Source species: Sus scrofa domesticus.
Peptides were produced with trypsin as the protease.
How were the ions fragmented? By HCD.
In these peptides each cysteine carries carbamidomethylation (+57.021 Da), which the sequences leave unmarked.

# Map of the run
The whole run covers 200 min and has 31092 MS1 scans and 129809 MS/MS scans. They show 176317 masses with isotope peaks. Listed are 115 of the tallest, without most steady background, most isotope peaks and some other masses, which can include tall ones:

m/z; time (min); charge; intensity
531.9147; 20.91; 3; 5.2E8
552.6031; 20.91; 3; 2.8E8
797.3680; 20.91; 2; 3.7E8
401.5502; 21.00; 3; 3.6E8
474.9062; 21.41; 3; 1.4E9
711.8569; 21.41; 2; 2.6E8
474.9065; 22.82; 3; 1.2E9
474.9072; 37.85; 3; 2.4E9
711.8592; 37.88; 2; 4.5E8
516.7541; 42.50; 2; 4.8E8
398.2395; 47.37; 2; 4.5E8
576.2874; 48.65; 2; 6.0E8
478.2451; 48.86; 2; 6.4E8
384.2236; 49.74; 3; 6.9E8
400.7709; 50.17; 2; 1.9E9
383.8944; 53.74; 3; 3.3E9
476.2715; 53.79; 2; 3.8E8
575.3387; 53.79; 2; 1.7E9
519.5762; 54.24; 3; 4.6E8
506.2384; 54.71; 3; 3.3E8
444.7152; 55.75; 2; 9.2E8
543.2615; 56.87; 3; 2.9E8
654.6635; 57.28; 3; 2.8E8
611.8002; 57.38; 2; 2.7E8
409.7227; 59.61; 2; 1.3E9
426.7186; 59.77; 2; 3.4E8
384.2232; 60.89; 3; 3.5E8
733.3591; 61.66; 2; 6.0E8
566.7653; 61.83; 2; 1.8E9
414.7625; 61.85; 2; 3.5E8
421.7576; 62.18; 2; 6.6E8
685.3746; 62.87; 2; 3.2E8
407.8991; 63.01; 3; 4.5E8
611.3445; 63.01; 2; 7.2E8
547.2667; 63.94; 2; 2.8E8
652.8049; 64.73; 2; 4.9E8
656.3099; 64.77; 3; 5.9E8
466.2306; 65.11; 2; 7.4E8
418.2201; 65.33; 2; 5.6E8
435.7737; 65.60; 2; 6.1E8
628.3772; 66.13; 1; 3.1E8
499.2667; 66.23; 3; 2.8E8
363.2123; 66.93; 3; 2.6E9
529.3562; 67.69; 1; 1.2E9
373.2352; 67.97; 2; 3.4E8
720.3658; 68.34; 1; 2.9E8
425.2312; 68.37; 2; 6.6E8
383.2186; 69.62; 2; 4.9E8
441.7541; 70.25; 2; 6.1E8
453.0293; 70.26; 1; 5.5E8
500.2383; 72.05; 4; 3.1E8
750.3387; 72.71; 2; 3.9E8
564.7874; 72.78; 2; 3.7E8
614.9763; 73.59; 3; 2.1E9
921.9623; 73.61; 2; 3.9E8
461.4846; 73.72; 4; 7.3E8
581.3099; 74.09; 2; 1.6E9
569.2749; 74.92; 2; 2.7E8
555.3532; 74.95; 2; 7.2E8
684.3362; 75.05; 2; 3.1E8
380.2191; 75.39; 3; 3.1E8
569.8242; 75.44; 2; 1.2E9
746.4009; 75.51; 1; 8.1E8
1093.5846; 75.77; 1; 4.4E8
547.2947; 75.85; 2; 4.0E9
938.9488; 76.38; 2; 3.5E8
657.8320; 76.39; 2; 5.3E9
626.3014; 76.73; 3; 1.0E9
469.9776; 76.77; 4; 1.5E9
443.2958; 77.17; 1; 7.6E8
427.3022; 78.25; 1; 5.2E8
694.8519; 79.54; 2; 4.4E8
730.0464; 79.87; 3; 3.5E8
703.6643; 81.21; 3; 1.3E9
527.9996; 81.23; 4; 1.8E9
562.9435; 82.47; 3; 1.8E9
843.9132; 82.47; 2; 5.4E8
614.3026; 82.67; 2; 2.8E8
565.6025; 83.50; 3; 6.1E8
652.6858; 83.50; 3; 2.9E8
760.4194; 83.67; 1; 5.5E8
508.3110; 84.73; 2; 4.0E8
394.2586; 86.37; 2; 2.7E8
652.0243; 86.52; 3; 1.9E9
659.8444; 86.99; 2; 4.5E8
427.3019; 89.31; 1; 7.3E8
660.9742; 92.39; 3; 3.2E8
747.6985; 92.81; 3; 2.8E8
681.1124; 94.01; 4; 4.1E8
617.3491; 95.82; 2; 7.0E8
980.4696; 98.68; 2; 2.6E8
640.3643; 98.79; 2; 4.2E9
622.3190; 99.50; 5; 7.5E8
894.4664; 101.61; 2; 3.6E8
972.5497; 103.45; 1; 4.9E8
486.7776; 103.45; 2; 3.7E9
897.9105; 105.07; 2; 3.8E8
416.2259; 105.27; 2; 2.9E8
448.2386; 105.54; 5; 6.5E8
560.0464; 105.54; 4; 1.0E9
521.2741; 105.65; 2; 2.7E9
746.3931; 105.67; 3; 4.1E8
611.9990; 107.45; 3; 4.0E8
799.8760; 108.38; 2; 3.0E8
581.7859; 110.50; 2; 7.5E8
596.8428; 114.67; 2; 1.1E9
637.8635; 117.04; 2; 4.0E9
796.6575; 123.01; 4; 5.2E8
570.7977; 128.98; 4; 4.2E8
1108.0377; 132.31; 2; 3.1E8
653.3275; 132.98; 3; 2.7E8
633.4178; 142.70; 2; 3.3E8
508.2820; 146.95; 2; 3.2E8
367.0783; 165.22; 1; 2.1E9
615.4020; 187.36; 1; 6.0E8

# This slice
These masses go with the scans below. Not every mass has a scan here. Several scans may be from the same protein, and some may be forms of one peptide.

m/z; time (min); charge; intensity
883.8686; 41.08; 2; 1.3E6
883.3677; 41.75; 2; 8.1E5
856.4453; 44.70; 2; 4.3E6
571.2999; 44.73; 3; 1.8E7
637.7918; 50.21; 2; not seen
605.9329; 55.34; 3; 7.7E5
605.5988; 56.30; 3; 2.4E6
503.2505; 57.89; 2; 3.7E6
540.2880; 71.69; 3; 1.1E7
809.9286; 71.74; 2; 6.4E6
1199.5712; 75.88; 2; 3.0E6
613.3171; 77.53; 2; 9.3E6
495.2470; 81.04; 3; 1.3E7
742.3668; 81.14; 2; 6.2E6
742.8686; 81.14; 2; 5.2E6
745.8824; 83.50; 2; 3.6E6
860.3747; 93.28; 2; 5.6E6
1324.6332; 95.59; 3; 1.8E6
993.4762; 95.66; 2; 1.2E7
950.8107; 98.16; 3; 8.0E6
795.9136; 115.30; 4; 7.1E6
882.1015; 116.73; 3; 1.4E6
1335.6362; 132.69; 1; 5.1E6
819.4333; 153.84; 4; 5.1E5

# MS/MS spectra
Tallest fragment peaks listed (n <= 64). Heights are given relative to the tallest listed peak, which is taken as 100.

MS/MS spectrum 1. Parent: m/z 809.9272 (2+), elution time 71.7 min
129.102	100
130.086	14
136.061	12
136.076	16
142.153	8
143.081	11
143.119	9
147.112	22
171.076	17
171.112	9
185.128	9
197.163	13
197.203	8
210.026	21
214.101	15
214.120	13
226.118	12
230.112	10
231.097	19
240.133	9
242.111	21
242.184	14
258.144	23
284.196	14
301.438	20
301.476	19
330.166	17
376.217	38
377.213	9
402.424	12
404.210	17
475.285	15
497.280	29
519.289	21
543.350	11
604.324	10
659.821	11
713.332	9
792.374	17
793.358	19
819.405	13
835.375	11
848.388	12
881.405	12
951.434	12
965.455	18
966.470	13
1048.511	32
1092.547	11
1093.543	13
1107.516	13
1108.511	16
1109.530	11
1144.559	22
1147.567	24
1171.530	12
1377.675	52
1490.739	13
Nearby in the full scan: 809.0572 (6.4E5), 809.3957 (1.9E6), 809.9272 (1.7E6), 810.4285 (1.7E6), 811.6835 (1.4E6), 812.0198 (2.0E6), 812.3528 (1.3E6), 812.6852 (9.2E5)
First choice: KITEVSLEDEVTQK
Certainty: 99%
Could also be: nothing close
From: A-kinase anchoring protein 12 (AKAP12, A0A8D1J5A3)
Fragment ions: 147.112 is y1, 376.217 is y3, 475.285 is y4, 604.324 is y5, 848.388 is y7, 1048.511 is y9, 1147.567 is y10, 1377.675 is y12, 1490.739 is y13, 242.184 is b2, 1144.559 is b10, 129.102 is y1-H2O, 130.086 is y1-NH3, 258.144 is y2-NH3, 330.166 is internal TEV

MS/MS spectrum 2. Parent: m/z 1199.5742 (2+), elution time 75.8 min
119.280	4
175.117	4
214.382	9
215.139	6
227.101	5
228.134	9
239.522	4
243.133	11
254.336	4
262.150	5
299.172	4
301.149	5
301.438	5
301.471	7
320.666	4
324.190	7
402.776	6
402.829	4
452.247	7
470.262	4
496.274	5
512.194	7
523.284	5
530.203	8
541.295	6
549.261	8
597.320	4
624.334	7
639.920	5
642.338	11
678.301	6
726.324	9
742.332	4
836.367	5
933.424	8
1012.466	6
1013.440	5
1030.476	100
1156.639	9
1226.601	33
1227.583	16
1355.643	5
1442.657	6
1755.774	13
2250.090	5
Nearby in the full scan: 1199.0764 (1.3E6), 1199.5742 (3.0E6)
First choice: EIVQATPESSEPVPPGTESAESR isolated at M+1
Certainty: 99%
Could also be: nothing close
From: A-kinase anchoring protein 12 (AKAP12, A0A8D1J5A3)
Fragment ions: 175.117 is y1, 262.150 is y2, 549.261 is y5, 678.301 is y6, 836.367 is y8, 933.424 is y9, 1030.476 is y10, 1226.601 is y12, 1355.643 is y13, 1442.657 is y14, 1755.774 is y17, 243.133 is b2, 470.262 is b4, 541.295 is b5, 642.338 is b6, 1012.466 is y10-H2O, 1013.440 is y10-NH3, 2250.090 is y22-H2O, 324.190 is b3-H2O, 452.247 is b4-H2O, 523.284 is b5-H2O, 624.334 is b6-H2O, 215.139 is a2, 227.101 is internal PE, 228.134 is internal VQ, 299.172 is internal VQA, 301.149 is internal QAT

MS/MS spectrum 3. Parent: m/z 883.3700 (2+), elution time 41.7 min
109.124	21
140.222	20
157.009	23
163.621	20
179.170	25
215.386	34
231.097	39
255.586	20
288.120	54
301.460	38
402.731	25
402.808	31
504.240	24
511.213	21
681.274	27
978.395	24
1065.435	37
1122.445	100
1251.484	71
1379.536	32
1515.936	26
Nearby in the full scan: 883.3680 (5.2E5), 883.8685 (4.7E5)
First choice: TEGVQEGSQCADEEAR
Certainty: 99%
Could also be: nothing close
From: A-kinase anchoring protein 12 (AKAP12, A0A8D1J5A3)
Fragment ions: 504.240 is y4, 978.395 is y8, 1065.435 is y9, 1122.445 is y10, 1251.484 is y11, 1379.536 is y12, 231.097 is b2, 288.120 is b3, 681.274 is y12-H2O²⁺

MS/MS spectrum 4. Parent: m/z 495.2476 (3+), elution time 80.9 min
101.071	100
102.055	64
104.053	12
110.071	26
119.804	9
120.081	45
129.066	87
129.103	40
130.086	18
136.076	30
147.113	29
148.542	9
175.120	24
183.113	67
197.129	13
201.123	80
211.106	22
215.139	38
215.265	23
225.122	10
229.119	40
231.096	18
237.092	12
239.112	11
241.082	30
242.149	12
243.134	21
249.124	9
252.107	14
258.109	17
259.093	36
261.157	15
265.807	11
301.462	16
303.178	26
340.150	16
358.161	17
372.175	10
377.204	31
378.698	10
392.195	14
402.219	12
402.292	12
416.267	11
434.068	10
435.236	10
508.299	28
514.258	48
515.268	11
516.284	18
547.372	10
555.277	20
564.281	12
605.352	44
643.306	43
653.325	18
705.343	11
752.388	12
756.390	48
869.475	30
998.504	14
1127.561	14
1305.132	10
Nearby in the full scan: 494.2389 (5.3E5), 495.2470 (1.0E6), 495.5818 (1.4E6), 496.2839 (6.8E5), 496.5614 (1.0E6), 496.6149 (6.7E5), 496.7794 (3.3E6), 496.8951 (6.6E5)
First choice: GAEVEEILEHTEK
Certainty: 99%
Could also be: nothing close
From: A-kinase anchoring protein 12 (AKAP12, A0A8D1J5A3)
Fragment ions: 147.113 is y1, 377.204 is y3, 514.258 is y4, 643.306 is y5, 756.390 is y6, 378.698 is y6²⁺, 869.475 is y7, 435.236 is y7²⁺, 1127.561 is y9, 564.281 is y9²⁺, 129.066 is b2, 258.109 is b3, 129.103 is y1-H2O, 130.086 is y1-NH3, 249.124 is y4-NH3²⁺, 555.277 is y9-H2O²⁺, 705.343 is y12-NH3²⁺, 101.071 is a2, 340.150 is internal EVE-H2O, 358.161 is internal EVE, 372.175 is internal EEI, 102.055 is immonium E, 110.071 is immonium H

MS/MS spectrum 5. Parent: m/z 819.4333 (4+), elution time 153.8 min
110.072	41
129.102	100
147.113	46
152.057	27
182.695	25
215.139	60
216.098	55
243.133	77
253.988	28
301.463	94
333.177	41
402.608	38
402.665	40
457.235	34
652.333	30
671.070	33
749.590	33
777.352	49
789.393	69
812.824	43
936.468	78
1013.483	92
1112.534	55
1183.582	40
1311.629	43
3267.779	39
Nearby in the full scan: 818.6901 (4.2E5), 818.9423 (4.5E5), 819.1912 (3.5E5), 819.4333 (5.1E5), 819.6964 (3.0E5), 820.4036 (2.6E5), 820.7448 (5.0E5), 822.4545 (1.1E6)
First choice: LELKPPVTVGEELSQQ[Deamidated]LVQAVHVTDIDGEK isolated at M+2
Certainty: 20%
Could also be: LELKPPVTVGEELSQ[Deamidated]QLVQAVHVTDIDGEK isolated at M+2, probability 20%; LELKPPVTVGEELSQQLVQAVHVTDIDGEK isolated at M+3, probability 20%
Either deamidation, or the instrument picked a heavier isotope.
From: A-kinase anchoring protein 12 (AKAP12, A0A8D1J5A3), if the peptide is right
Fragment ions, taking the likeliest candidate: 147.113 is y1, 333.177 is y3, 777.352 is y7, 1013.483 is y9, 1112.534 is y10, 1183.582 is y11, 1311.629 is y12, 243.133 is b2, 129.102 is y1-H2O, 215.139 is a2, 110.072 is immonium H

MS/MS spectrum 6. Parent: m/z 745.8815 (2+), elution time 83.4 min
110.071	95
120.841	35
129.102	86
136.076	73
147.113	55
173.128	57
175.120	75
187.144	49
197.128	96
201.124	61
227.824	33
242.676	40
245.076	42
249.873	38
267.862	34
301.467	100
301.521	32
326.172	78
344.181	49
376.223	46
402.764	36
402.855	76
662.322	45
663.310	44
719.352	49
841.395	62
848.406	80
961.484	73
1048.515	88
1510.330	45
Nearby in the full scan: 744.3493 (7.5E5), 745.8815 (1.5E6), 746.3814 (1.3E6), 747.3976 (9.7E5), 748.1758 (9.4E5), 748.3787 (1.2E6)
Relative to scan 1, this peptide measures about 128.09 Da lighter. The peaks in common include scan 1's y1, y3, y7 and y9.
First choice: ITEVSLEDEVTQK
Certainty: 99%
Could also be: nothing close
From: A-kinase anchoring protein 12 (AKAP12, A0A8D1J5A3)
Fragment ions: 147.113 is y1, 376.223 is y3, 719.352 is y6, 848.406 is y7, 961.484 is y8, 1048.515 is y9, 344.181 is b3, 129.102 is y1-H2O, 197.128 is b2-H2O, 326.172 is b3-H2O, 187.144 is a2

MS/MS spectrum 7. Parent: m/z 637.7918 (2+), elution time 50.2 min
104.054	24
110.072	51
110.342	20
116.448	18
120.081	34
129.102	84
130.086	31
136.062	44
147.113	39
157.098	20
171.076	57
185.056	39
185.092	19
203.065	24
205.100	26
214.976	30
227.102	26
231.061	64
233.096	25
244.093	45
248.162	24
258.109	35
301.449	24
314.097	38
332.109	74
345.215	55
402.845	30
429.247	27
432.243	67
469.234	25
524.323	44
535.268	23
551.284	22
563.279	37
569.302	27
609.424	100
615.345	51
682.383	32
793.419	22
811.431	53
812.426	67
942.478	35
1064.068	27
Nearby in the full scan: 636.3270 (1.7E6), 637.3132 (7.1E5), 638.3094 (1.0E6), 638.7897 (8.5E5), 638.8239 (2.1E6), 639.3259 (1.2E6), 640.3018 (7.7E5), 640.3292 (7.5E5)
First choice: DDTMELHSPTK isolated at M+1
Certainty: 99%
Could also be: nothing close
From: A-kinase anchoring protein 12 (AKAP12, A0A8D1J5A3)
Fragment ions: 147.113 is y1, 248.162 is y2, 345.215 is y3, 432.243 is y4, 569.302 is y5, 682.383 is y6, 811.431 is y7, 942.478 is y8, 231.061 is b2, 332.109 is b3, 129.102 is y1-H2O, 130.086 is y1-NH3, 551.284 is y5-H2O, 793.419 is y7-H2O, 314.097 is b3-H2O, 203.065 is a2, 157.098 is internal SP-CO, 185.092 is internal SP, 205.100 is internal TM-CO, 233.096 is internal TM, 104.054 is immonium M, 110.072 is immonium H

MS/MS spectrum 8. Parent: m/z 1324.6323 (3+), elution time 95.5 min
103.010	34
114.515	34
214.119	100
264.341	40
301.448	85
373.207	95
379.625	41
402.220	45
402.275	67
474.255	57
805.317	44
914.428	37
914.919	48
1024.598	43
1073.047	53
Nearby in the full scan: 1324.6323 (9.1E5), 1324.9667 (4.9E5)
First choice: SSEKEEDAPAQRGEDVVPTGTESQAESMPVIAAVTPEK isolated at M+2
Certainty: 55%
Could also be: nothing close
From: A-kinase anchoring protein 12 (AKAP12, A0A8D1J5A3), if the peptide is right
Fragment ions: 373.207 is y3, 474.255 is y4, 1024.598 is y10, 805.317 is b7, 914.428 is b17²⁺

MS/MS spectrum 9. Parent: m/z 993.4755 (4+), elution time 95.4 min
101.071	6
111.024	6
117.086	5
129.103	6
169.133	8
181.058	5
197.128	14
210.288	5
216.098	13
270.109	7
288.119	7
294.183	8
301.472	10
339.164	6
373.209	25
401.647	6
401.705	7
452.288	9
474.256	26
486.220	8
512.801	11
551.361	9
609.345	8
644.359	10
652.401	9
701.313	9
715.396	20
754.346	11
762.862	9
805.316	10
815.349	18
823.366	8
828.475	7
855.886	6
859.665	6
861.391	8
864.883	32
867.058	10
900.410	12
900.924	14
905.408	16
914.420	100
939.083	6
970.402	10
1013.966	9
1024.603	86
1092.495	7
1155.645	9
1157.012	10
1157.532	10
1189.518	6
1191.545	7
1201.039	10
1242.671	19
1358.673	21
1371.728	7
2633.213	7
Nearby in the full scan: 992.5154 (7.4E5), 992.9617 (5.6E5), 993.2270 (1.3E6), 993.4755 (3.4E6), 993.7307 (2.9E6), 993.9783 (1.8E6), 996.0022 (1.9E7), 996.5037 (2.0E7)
First choice: SSEKEEDAPAQRGEDVVPTGTESQAESMPVIAAVTPEK isolated at M+1
Certainty: 85%
Could also be: nothing close
From: A-kinase anchoring protein 12 (AKAP12, A0A8D1J5A3)
Fragment ions: 373.209 is y3, 474.256 is y4, 644.359 is y6, 715.396 is y7, 828.475 is y8, 1024.603 is y10, 512.801 is y10²⁺, 1155.645 is y11, 1242.671 is y12, 1371.728 is y13, 805.316 is b7, 815.349 is b15²⁺, 864.883 is b16²⁺, 914.420 is b17²⁺, 1092.495 is b21²⁺, 1157.012 is b22²⁺, 867.058 is b25³⁺, 939.083 is b27³⁺, 129.103 is y1-H2O, 855.886 is b16-H2O²⁺, 905.408 is b17-H2O²⁺, 1191.545 is b23-H2O²⁺, 169.133 is internal VP-CO, 197.128 is internal VP, 216.098 is internal SQ, 270.109 is internal GTE-H2O, 288.119 is internal GTE, 486.220 is internal PTGTE, 101.071 is immonium Q

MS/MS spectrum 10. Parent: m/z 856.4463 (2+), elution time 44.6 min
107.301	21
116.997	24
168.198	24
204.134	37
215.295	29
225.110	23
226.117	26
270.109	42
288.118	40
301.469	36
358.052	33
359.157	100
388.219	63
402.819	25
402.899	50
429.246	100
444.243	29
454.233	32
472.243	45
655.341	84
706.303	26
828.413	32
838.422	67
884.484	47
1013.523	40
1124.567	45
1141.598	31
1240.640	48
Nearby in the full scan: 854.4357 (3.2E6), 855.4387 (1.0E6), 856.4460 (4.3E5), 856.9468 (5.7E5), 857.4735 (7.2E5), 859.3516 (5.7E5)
First choice: ASEALVQETKPEPQGK
Certainty: 99%
Could also be: nothing close
From: A-kinase anchoring protein 12 (AKAP12, A0A8D1J5A3)
Fragment ions: 204.134 is y2, 429.246 is y4, 655.341 is y6, 884.484 is y8, 1013.523 is y9, 1141.598 is y10, 1240.640 is y11, 288.118 is b3, 359.157 is b4, 472.243 is b5, 828.413 is b8, 1124.567 is y10-NH3, 270.109 is b3-H2O, 454.233 is b5-H2O, 444.243 is a5, 226.117 is internal PQ

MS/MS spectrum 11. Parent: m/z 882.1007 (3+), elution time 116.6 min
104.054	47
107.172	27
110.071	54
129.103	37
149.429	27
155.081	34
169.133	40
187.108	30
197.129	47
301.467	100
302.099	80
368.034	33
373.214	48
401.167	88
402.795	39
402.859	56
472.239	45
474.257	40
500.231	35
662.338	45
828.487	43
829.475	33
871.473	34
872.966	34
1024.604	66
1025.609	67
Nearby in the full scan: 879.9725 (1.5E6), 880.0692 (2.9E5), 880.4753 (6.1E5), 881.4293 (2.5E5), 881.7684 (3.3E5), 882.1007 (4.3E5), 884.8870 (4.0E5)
First choice: GEDVVPTGTESQAESMPVIAAVTPEK isolated at M+2
Certainty: 90%
Could also be: nothing close
From: A-kinase anchoring protein 12 (AKAP12, A0A8D1J5A3)
Fragment ions: 187.108 is y3²⁺, 474.257 is y4, 828.487 is y8, 1024.604 is y10, 302.099 is b3, 401.167 is b4, 500.231 is b5, 129.103 is y1-H2O, 472.239 is a5, 104.054 is immonium M, 1025.609 is y10 13C

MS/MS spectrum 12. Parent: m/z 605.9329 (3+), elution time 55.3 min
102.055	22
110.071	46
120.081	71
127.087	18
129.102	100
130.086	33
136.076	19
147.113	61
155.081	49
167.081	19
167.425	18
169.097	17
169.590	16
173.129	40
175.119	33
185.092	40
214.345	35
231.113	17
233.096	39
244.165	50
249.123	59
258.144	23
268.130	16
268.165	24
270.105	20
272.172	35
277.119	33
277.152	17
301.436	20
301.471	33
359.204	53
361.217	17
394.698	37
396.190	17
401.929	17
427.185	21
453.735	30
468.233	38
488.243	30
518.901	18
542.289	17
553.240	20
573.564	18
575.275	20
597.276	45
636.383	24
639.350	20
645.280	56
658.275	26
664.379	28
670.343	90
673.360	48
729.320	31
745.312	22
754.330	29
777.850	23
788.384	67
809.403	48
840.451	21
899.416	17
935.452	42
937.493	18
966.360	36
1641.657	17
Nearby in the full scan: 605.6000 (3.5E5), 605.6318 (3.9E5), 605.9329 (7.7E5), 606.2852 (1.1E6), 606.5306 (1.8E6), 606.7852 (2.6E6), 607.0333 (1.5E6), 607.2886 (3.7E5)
First choice: EMPPAPSHFQCQEEK isolated at M+1
Certainty: 90%
Could also be: nothing close
From: A-kinase anchoring protein 12 (AKAP12, A0A8D1J5A3)
Fragment ions: 147.113 is y1, 553.240 is y8²⁺, 645.280 is y10²⁺, 729.320 is y12²⁺, 777.850 is y13²⁺, 518.901 is y13³⁺, 129.102 is y1-H2O, 130.086 is y1-NH3, 258.144 is y2-H2O, 102.055 is a1, 233.096 is a2, 597.276 is internal PSHFQ, 110.071 is immonium H, 120.081 is immonium F

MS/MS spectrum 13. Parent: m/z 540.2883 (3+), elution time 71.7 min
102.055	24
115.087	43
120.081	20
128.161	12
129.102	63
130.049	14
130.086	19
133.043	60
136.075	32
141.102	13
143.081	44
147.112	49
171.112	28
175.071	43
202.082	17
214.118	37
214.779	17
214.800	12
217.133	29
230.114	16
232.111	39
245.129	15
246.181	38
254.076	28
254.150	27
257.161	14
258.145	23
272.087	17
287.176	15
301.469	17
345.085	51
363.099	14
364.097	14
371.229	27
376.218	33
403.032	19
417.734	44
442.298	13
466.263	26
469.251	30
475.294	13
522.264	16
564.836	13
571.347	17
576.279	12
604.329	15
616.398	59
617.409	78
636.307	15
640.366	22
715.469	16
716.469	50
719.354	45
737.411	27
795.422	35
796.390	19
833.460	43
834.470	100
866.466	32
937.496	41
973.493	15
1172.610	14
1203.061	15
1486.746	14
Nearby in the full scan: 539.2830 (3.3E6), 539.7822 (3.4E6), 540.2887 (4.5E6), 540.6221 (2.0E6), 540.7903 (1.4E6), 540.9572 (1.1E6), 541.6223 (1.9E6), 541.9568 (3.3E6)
The same neutral mass as scan 1, at another charge and at about the same time. Shared peaks include that scan's y1, y3 and y5.
First choice: KITEVSLEDEVTQK
Certainty: 90%
Could also be: nothing close
From: A-kinase anchoring protein 12 (AKAP12, A0A8D1J5A3)
Fragment ions: 147.112 is y1, 376.218 is y3, 604.329 is y5, 719.354 is y6, 571.347 is b5, 129.102 is y1-H2O, 130.086 is y1-NH3, 257.161 is y2-H2O, 258.145 is y2-NH3, 640.366 is b6-H2O, 102.055 is immonium E

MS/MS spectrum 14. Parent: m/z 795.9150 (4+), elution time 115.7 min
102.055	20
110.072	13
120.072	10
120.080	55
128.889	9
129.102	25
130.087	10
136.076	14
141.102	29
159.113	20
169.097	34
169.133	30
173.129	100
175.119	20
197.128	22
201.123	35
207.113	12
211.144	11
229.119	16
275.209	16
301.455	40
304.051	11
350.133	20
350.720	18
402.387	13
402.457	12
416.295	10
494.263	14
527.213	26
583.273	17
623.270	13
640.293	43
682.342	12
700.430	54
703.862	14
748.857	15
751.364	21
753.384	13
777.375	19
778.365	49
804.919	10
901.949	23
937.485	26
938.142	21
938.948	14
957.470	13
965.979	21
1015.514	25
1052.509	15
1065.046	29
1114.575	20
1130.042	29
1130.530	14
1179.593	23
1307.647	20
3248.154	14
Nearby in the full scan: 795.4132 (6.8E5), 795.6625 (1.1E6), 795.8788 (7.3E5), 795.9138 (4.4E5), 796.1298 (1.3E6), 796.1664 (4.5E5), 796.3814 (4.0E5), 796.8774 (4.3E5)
First choice: SLPAPVEQEVVVQVEREEMEAEPTQVKK isolated at M+2
Certainty: 90%
Could also be: nothing close
From: A-kinase anchoring protein 12 (AKAP12, A0A8D1J5A3)
Fragment ions: 275.209 is y2, 700.430 is y6, 350.720 is y6²⁺, 901.949 is y15²⁺, 965.979 is y16²⁺, 1015.514 is y17²⁺, 1065.046 is y18²⁺, 1114.575 is y19²⁺, 1307.647 is y22²⁺, 937.485 is y24³⁺, 201.123 is b2, 129.102 is y1-H2O, 130.087 is y1-NH3, 957.470 is y16-NH3²⁺, 173.129 is a2, 494.263 is internal PAPVE, 583.273 is internal PVEQE, 682.342 is internal PVEQEV, 102.055 is immonium E

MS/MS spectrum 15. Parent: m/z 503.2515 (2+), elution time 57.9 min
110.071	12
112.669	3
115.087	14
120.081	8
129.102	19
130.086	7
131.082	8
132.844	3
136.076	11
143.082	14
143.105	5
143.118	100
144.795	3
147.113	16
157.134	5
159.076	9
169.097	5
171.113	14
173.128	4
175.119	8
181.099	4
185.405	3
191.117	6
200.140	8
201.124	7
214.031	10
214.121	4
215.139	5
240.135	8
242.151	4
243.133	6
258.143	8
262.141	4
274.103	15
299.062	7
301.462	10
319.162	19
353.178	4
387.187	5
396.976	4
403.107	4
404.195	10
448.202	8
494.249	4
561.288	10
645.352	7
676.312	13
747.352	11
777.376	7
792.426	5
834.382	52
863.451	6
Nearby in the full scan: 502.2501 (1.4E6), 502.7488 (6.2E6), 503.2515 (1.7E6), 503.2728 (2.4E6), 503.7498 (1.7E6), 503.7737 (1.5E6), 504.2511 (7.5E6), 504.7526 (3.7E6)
First choice: GISADLEGDK isolated at M+1
Certainty: 99%
Could also be: nothing close
From: A-kinase anchoring protein 12 (AKAP12, A0A8D1J5A3)
Fragment ions: 147.113 is y1, 262.141 is y2, 319.162 is y3, 448.202 is y4, 561.288 is y5, 676.312 is y6, 747.352 is y7, 834.382 is y8, 171.113 is b2, 258.143 is b3, 129.102 is y1-H2O, 130.086 is y1-NH3, 240.135 is b3-H2O, 143.118 is a2, 131.082 is internal SA-CO, 159.076 is internal SA, 173.128 is internal IS-CO, 201.124 is internal IS, 215.139 is internal LE-CO, 243.133 is internal LE, 274.103 is internal SAD, 387.187 is internal ISAD

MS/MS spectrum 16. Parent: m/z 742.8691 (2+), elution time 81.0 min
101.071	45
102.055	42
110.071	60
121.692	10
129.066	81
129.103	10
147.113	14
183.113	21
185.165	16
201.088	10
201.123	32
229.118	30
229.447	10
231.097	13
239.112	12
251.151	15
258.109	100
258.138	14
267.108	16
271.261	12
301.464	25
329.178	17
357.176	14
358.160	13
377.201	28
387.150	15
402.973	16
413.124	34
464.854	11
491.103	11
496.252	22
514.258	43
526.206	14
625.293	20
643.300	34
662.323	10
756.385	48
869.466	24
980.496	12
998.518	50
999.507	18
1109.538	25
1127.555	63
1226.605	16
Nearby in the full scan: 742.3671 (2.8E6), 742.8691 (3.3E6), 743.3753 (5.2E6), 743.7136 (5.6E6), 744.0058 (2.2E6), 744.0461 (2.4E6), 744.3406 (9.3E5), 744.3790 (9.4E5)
First choice: GAEVEEILEHTEK isolated at M+1
Certainty: 99%
Could also be: nothing close
From: A-kinase anchoring protein 12 (AKAP12, A0A8D1J5A3)
Fragment ions: 147.113 is y1, 377.201 is y3, 514.258 is y4, 643.300 is y5, 756.385 is y6, 869.466 is y7, 998.518 is y8, 1127.555 is y9, 1226.605 is y10, 129.066 is b2, 258.109 is b3, 357.176 is b4, 129.103 is y1-H2O, 496.252 is y4-H2O, 625.293 is y5-H2O, 980.496 is y8-H2O, 1109.538 is y9-H2O, 101.071 is a2, 329.178 is a4, 201.088 is internal AE, 201.123 is internal EV-CO, 229.118 is internal EV, 231.097 is internal TE, 239.112 is internal HT, 267.108 is internal EH, 358.160 is internal EVE, 102.055 is immonium E, 110.071 is immonium H

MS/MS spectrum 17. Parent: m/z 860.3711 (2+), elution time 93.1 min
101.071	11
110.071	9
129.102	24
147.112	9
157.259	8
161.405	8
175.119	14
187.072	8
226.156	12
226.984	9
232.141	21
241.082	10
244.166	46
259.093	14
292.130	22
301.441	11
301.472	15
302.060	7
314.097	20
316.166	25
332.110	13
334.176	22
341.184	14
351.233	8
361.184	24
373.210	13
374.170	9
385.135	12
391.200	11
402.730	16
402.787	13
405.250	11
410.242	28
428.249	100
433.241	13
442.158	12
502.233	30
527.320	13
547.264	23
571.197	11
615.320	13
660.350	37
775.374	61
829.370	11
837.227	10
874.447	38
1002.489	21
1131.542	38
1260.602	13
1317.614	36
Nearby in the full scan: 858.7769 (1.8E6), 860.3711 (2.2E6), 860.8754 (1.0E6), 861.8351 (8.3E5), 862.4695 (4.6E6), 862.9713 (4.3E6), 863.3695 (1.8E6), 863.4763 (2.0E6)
First choice: ESDAGEEQVDLWEGR
Certainty: 90%
Could also be: nothing close
From: A-kinase anchoring protein 12 (AKAP12, A0A8D1J5A3)
Fragment ions: 175.119 is y1, 232.141 is y2, 361.184 is y3, 547.264 is y4, 660.350 is y5, 775.374 is y6, 874.447 is y7, 1131.542 is y9, 1260.602 is y10, 1317.614 is y11, 332.110 is b3, 314.097 is b3-H2O, 385.135 is b4-H2O, 442.158 is b5-H2O, 571.197 is b6-H2O, 187.072 is internal DA, 241.082 is internal EE-H2O, 259.093 is internal EE, 101.071 is immonium Q

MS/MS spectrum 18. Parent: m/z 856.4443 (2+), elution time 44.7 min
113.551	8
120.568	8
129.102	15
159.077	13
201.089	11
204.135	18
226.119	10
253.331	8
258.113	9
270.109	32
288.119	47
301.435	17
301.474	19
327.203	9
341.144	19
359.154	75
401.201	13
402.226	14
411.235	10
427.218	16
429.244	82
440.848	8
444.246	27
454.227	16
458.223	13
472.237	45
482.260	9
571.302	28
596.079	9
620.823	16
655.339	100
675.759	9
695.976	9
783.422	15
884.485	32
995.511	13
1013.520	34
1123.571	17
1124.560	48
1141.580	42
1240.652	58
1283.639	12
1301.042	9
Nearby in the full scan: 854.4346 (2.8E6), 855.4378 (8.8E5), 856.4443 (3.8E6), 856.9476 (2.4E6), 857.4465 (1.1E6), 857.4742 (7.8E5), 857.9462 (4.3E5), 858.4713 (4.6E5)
The same precursor as scan 10 and at about the same time. The peaks in common include that scan's b5, y2, y4, y6, y8, y9, y10 and y11.
First choice: ASEALVQETKPEPQGK
Certainty: 99%
Could also be: nothing close
From: A-kinase anchoring protein 12 (AKAP12, A0A8D1J5A3)
Fragment ions: 204.135 is y2, 429.244 is y4, 655.339 is y6, 783.422 is y7, 884.485 is y8, 1013.520 is y9, 1141.580 is y10, 1240.652 is y11, 620.823 is y11²⁺, 159.077 is b2, 288.119 is b3, 359.154 is b4, 472.237 is b5, 571.302 is b6, 1283.639 is b12, 129.102 is y1-H2O, 411.235 is y4-H2O, 995.511 is y9-H2O, 1123.571 is y10-H2O, 1124.560 is y10-NH3, 270.109 is b3-H2O, 341.144 is b4-H2O, 454.227 is b5-H2O, 444.246 is a5, 226.119 is internal PQ, 327.203 is internal TKP, 401.201 is internal SEAL, 458.223 is internal VQET

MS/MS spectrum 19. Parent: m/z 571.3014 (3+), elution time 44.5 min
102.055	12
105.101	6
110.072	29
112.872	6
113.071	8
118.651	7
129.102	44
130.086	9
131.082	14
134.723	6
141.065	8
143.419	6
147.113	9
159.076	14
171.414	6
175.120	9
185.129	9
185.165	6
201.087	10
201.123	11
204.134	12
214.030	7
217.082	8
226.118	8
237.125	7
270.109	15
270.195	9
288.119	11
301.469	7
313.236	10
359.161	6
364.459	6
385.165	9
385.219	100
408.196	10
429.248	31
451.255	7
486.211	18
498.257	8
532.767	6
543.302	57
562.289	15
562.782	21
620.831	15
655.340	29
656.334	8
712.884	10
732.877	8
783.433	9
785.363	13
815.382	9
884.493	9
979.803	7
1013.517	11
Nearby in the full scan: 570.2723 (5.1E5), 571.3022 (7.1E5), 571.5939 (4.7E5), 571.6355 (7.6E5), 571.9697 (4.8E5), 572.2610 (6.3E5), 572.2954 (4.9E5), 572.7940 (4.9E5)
The same neutral mass as scan 10, at another charge and at about the same time. Shared peaks include that scan's b3, b4, y2, y4, y6, y8 and y9.
First choice: ASEALVQETKPEPQGK
Certainty: 99%
Could also be: nothing close
From: A-kinase anchoring protein 12 (AKAP12, A0A8D1J5A3)
Fragment ions: 147.113 is y1, 204.134 is y2, 429.248 is y4, 655.340 is y6, 783.433 is y7, 884.493 is y8, 1013.517 is y9, 620.831 is y11²⁺, 712.884 is y13²⁺, 159.076 is b2, 288.119 is b3, 359.161 is b4, 129.102 is y1-H2O, 130.086 is y1-NH3, 498.257 is y9-H2O²⁺, 562.289 is y10-H2O²⁺, 562.782 is y10-NH3²⁺, 141.065 is b2-H2O, 270.109 is b3-H2O, 131.082 is a2, 102.055 is immonium E

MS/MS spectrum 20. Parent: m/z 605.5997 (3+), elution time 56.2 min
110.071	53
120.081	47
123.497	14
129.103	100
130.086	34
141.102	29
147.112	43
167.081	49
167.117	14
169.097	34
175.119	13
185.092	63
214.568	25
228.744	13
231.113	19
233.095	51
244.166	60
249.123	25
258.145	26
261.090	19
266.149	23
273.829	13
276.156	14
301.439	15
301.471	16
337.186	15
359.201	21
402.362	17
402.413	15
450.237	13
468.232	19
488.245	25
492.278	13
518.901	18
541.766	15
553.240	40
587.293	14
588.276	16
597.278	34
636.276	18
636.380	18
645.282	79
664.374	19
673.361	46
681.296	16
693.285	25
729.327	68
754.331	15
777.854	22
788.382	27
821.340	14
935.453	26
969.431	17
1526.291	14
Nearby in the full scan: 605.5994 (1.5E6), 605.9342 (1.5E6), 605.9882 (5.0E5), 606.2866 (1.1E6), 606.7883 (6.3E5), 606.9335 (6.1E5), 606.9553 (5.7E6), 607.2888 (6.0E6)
First choice: EMPPAPSHFQCQEEK
Certainty: 99%
Could also be: nothing close
From: A-kinase anchoring protein 12 (AKAP12, A0A8D1J5A3)
Fragment ions: 147.112 is y1, 276.156 is y2, 693.285 is y5, 821.340 is y6, 553.240 is y8²⁺, 645.282 is y10²⁺, 729.327 is y12²⁺, 777.854 is y13²⁺, 518.901 is y13³⁺, 261.090 is b2, 129.103 is y1-H2O, 130.086 is y1-NH3, 258.145 is y2-H2O, 636.276 is y10-H2O²⁺, 233.095 is a2, 266.149 is internal PPA, 450.237 is internal PPAPS, 587.293 is internal PPAPSH, 597.278 is internal PSHFQ, 110.071 is immonium H, 120.081 is immonium F

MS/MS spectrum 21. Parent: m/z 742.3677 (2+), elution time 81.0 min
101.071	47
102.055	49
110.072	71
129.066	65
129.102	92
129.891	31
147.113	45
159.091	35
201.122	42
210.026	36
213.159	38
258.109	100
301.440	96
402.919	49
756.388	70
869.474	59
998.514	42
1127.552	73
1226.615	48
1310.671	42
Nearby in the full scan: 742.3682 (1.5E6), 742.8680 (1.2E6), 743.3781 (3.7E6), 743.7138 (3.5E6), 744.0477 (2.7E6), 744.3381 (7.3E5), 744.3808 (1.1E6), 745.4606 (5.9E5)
Same neutral mass as scan 4, in a different charge state and at about the same time. The peaks in common include scan 4's b2, b3, y1, y6, y7 and y9.
First choice: GAEVEEILEHTEK
Certainty: 99%
Could also be: nothing close
From: A-kinase anchoring protein 12 (AKAP12, A0A8D1J5A3)
Fragment ions: 147.113 is y1, 756.388 is y6, 869.474 is y7, 998.514 is y8, 1127.552 is y9, 1226.615 is y10, 129.066 is b2, 258.109 is b3, 129.102 is y1-H2O, 101.071 is a2, 102.055 is immonium E, 110.072 is immonium H

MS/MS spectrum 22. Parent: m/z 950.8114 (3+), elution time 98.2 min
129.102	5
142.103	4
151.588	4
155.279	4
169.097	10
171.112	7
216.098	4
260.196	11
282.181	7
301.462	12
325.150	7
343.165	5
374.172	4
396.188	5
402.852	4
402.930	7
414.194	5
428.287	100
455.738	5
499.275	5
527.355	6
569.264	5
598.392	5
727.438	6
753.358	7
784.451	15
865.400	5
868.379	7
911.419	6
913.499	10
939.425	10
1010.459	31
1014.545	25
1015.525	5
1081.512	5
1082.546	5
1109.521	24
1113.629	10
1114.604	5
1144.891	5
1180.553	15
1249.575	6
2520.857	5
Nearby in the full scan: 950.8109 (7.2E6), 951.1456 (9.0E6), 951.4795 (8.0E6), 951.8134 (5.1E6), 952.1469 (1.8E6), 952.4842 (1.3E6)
First choice: IMEIHEDAAVASGPTSQVTEGEAVPALK
Certainty: 99%
Could also be: nothing close
From: A-kinase anchoring protein 12 (AKAP12, A0A8D1J5A3)
Fragment ions: 260.196 is y2, 428.287 is y4, 527.355 is y5, 598.392 is y6, 727.438 is y7, 784.451 is y8, 913.499 is y9, 1014.545 is y10, 374.172 is b3, 753.358 is b6, 868.379 is b7, 939.425 is b8, 1010.459 is b9, 1109.521 is b10, 1180.553 is b11, 129.102 is y1-H2O, 1249.575 is b12-H2O, 169.097 is internal PA, 171.112 is internal AV, 216.098 is internal SQ, 282.181 is internal PAL

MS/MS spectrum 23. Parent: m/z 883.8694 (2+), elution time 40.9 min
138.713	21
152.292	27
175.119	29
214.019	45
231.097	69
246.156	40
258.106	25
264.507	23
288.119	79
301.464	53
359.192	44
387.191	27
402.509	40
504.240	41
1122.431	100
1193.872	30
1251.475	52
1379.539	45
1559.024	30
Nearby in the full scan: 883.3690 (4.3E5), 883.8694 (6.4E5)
First choice: TEGVQEGSQCADEEAR isolated at M+1
Certainty: 99%
Could also be: nothing close
From: A-kinase anchoring protein 12 (AKAP12, A0A8D1J5A3)
Fragment ions: 175.119 is y1, 246.156 is y2, 504.240 is y4, 1122.431 is y10, 1251.475 is y11, 1379.539 is y12, 231.097 is b2, 288.119 is b3, 387.191 is b4, 359.192 is a4, 258.106 is internal QE

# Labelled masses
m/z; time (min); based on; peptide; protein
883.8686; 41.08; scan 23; TEGVQEGSQCADEEAR isolated at M+1; AKAP12
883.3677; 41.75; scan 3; TEGVQEGSQCADEEAR; AKAP12
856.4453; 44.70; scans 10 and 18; ASEALVQETKPEPQGK; AKAP12
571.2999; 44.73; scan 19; ASEALVQETKPEPQGK; AKAP12
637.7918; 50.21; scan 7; DDTMELHSPTK isolated at M+1; AKAP12
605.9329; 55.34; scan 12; EMPPAPSHFQCQEEK isolated at M+1; AKAP12
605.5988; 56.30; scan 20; EMPPAPSHFQCQEEK; AKAP12
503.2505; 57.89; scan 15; GISADLEGDK isolated at M+1; AKAP12
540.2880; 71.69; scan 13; KITEVSLEDEVTQK; AKAP12
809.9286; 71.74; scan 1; KITEVSLEDEVTQK; AKAP12
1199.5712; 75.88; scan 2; EIVQATPESSEPVPPGTESAESR isolated at M+1; AKAP12
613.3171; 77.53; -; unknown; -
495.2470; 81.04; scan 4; GAEVEEILEHTEK; AKAP12
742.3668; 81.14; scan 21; GAEVEEILEHTEK; AKAP12
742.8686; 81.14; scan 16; GAEVEEILEHTEK isolated at M+1; AKAP12
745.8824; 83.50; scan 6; ITEVSLEDEVTQK; AKAP12
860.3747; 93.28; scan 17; ESDAGEEQVDLWEGR; AKAP12
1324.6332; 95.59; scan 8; SSEKEEDAPAQRGEDVVPTGTESQAESMPVIAAVTPEK isolated at M+2 (uncertain); AKAP12, if the peptide is right
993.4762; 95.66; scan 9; SSEKEEDAPAQRGEDVVPTGTESQAESMPVIAAVTPEK isolated at M+1; AKAP12
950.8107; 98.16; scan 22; IMEIHEDAAVASGPTSQVTEGEAVPALK; AKAP12
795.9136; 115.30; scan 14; SLPAPVEQEVVVQVEREEMEAEPTQVKK isolated at M+2; AKAP12
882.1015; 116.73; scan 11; GEDVVPTGTESQAESMPVIAAVTPEK isolated at M+2; AKAP12
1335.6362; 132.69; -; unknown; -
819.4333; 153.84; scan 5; LELKPPVTVGEELSQQ[Deamidated]LVQAVHVTDIDGEK isolated at M+2 (only a guess); AKAP12, if the peptide is right

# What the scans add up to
- Scans 1, 2, 3, 4, 6, 7, 9, 10, 11, 12, 13, 14, 15, 16, 17, 18, 19, 20, 21, 22 and 23: 14 peptides of A-kinase anchoring protein 12 (AKAP12, A0A8D1J5A3). These scans cover residues 1064-1102, 1159-1214, 1227-1242, 1264-1277, 1283-1321, 1421-1468 and 1475-1489 of its 1737 residues. Scans 5 and 8 may belong here too.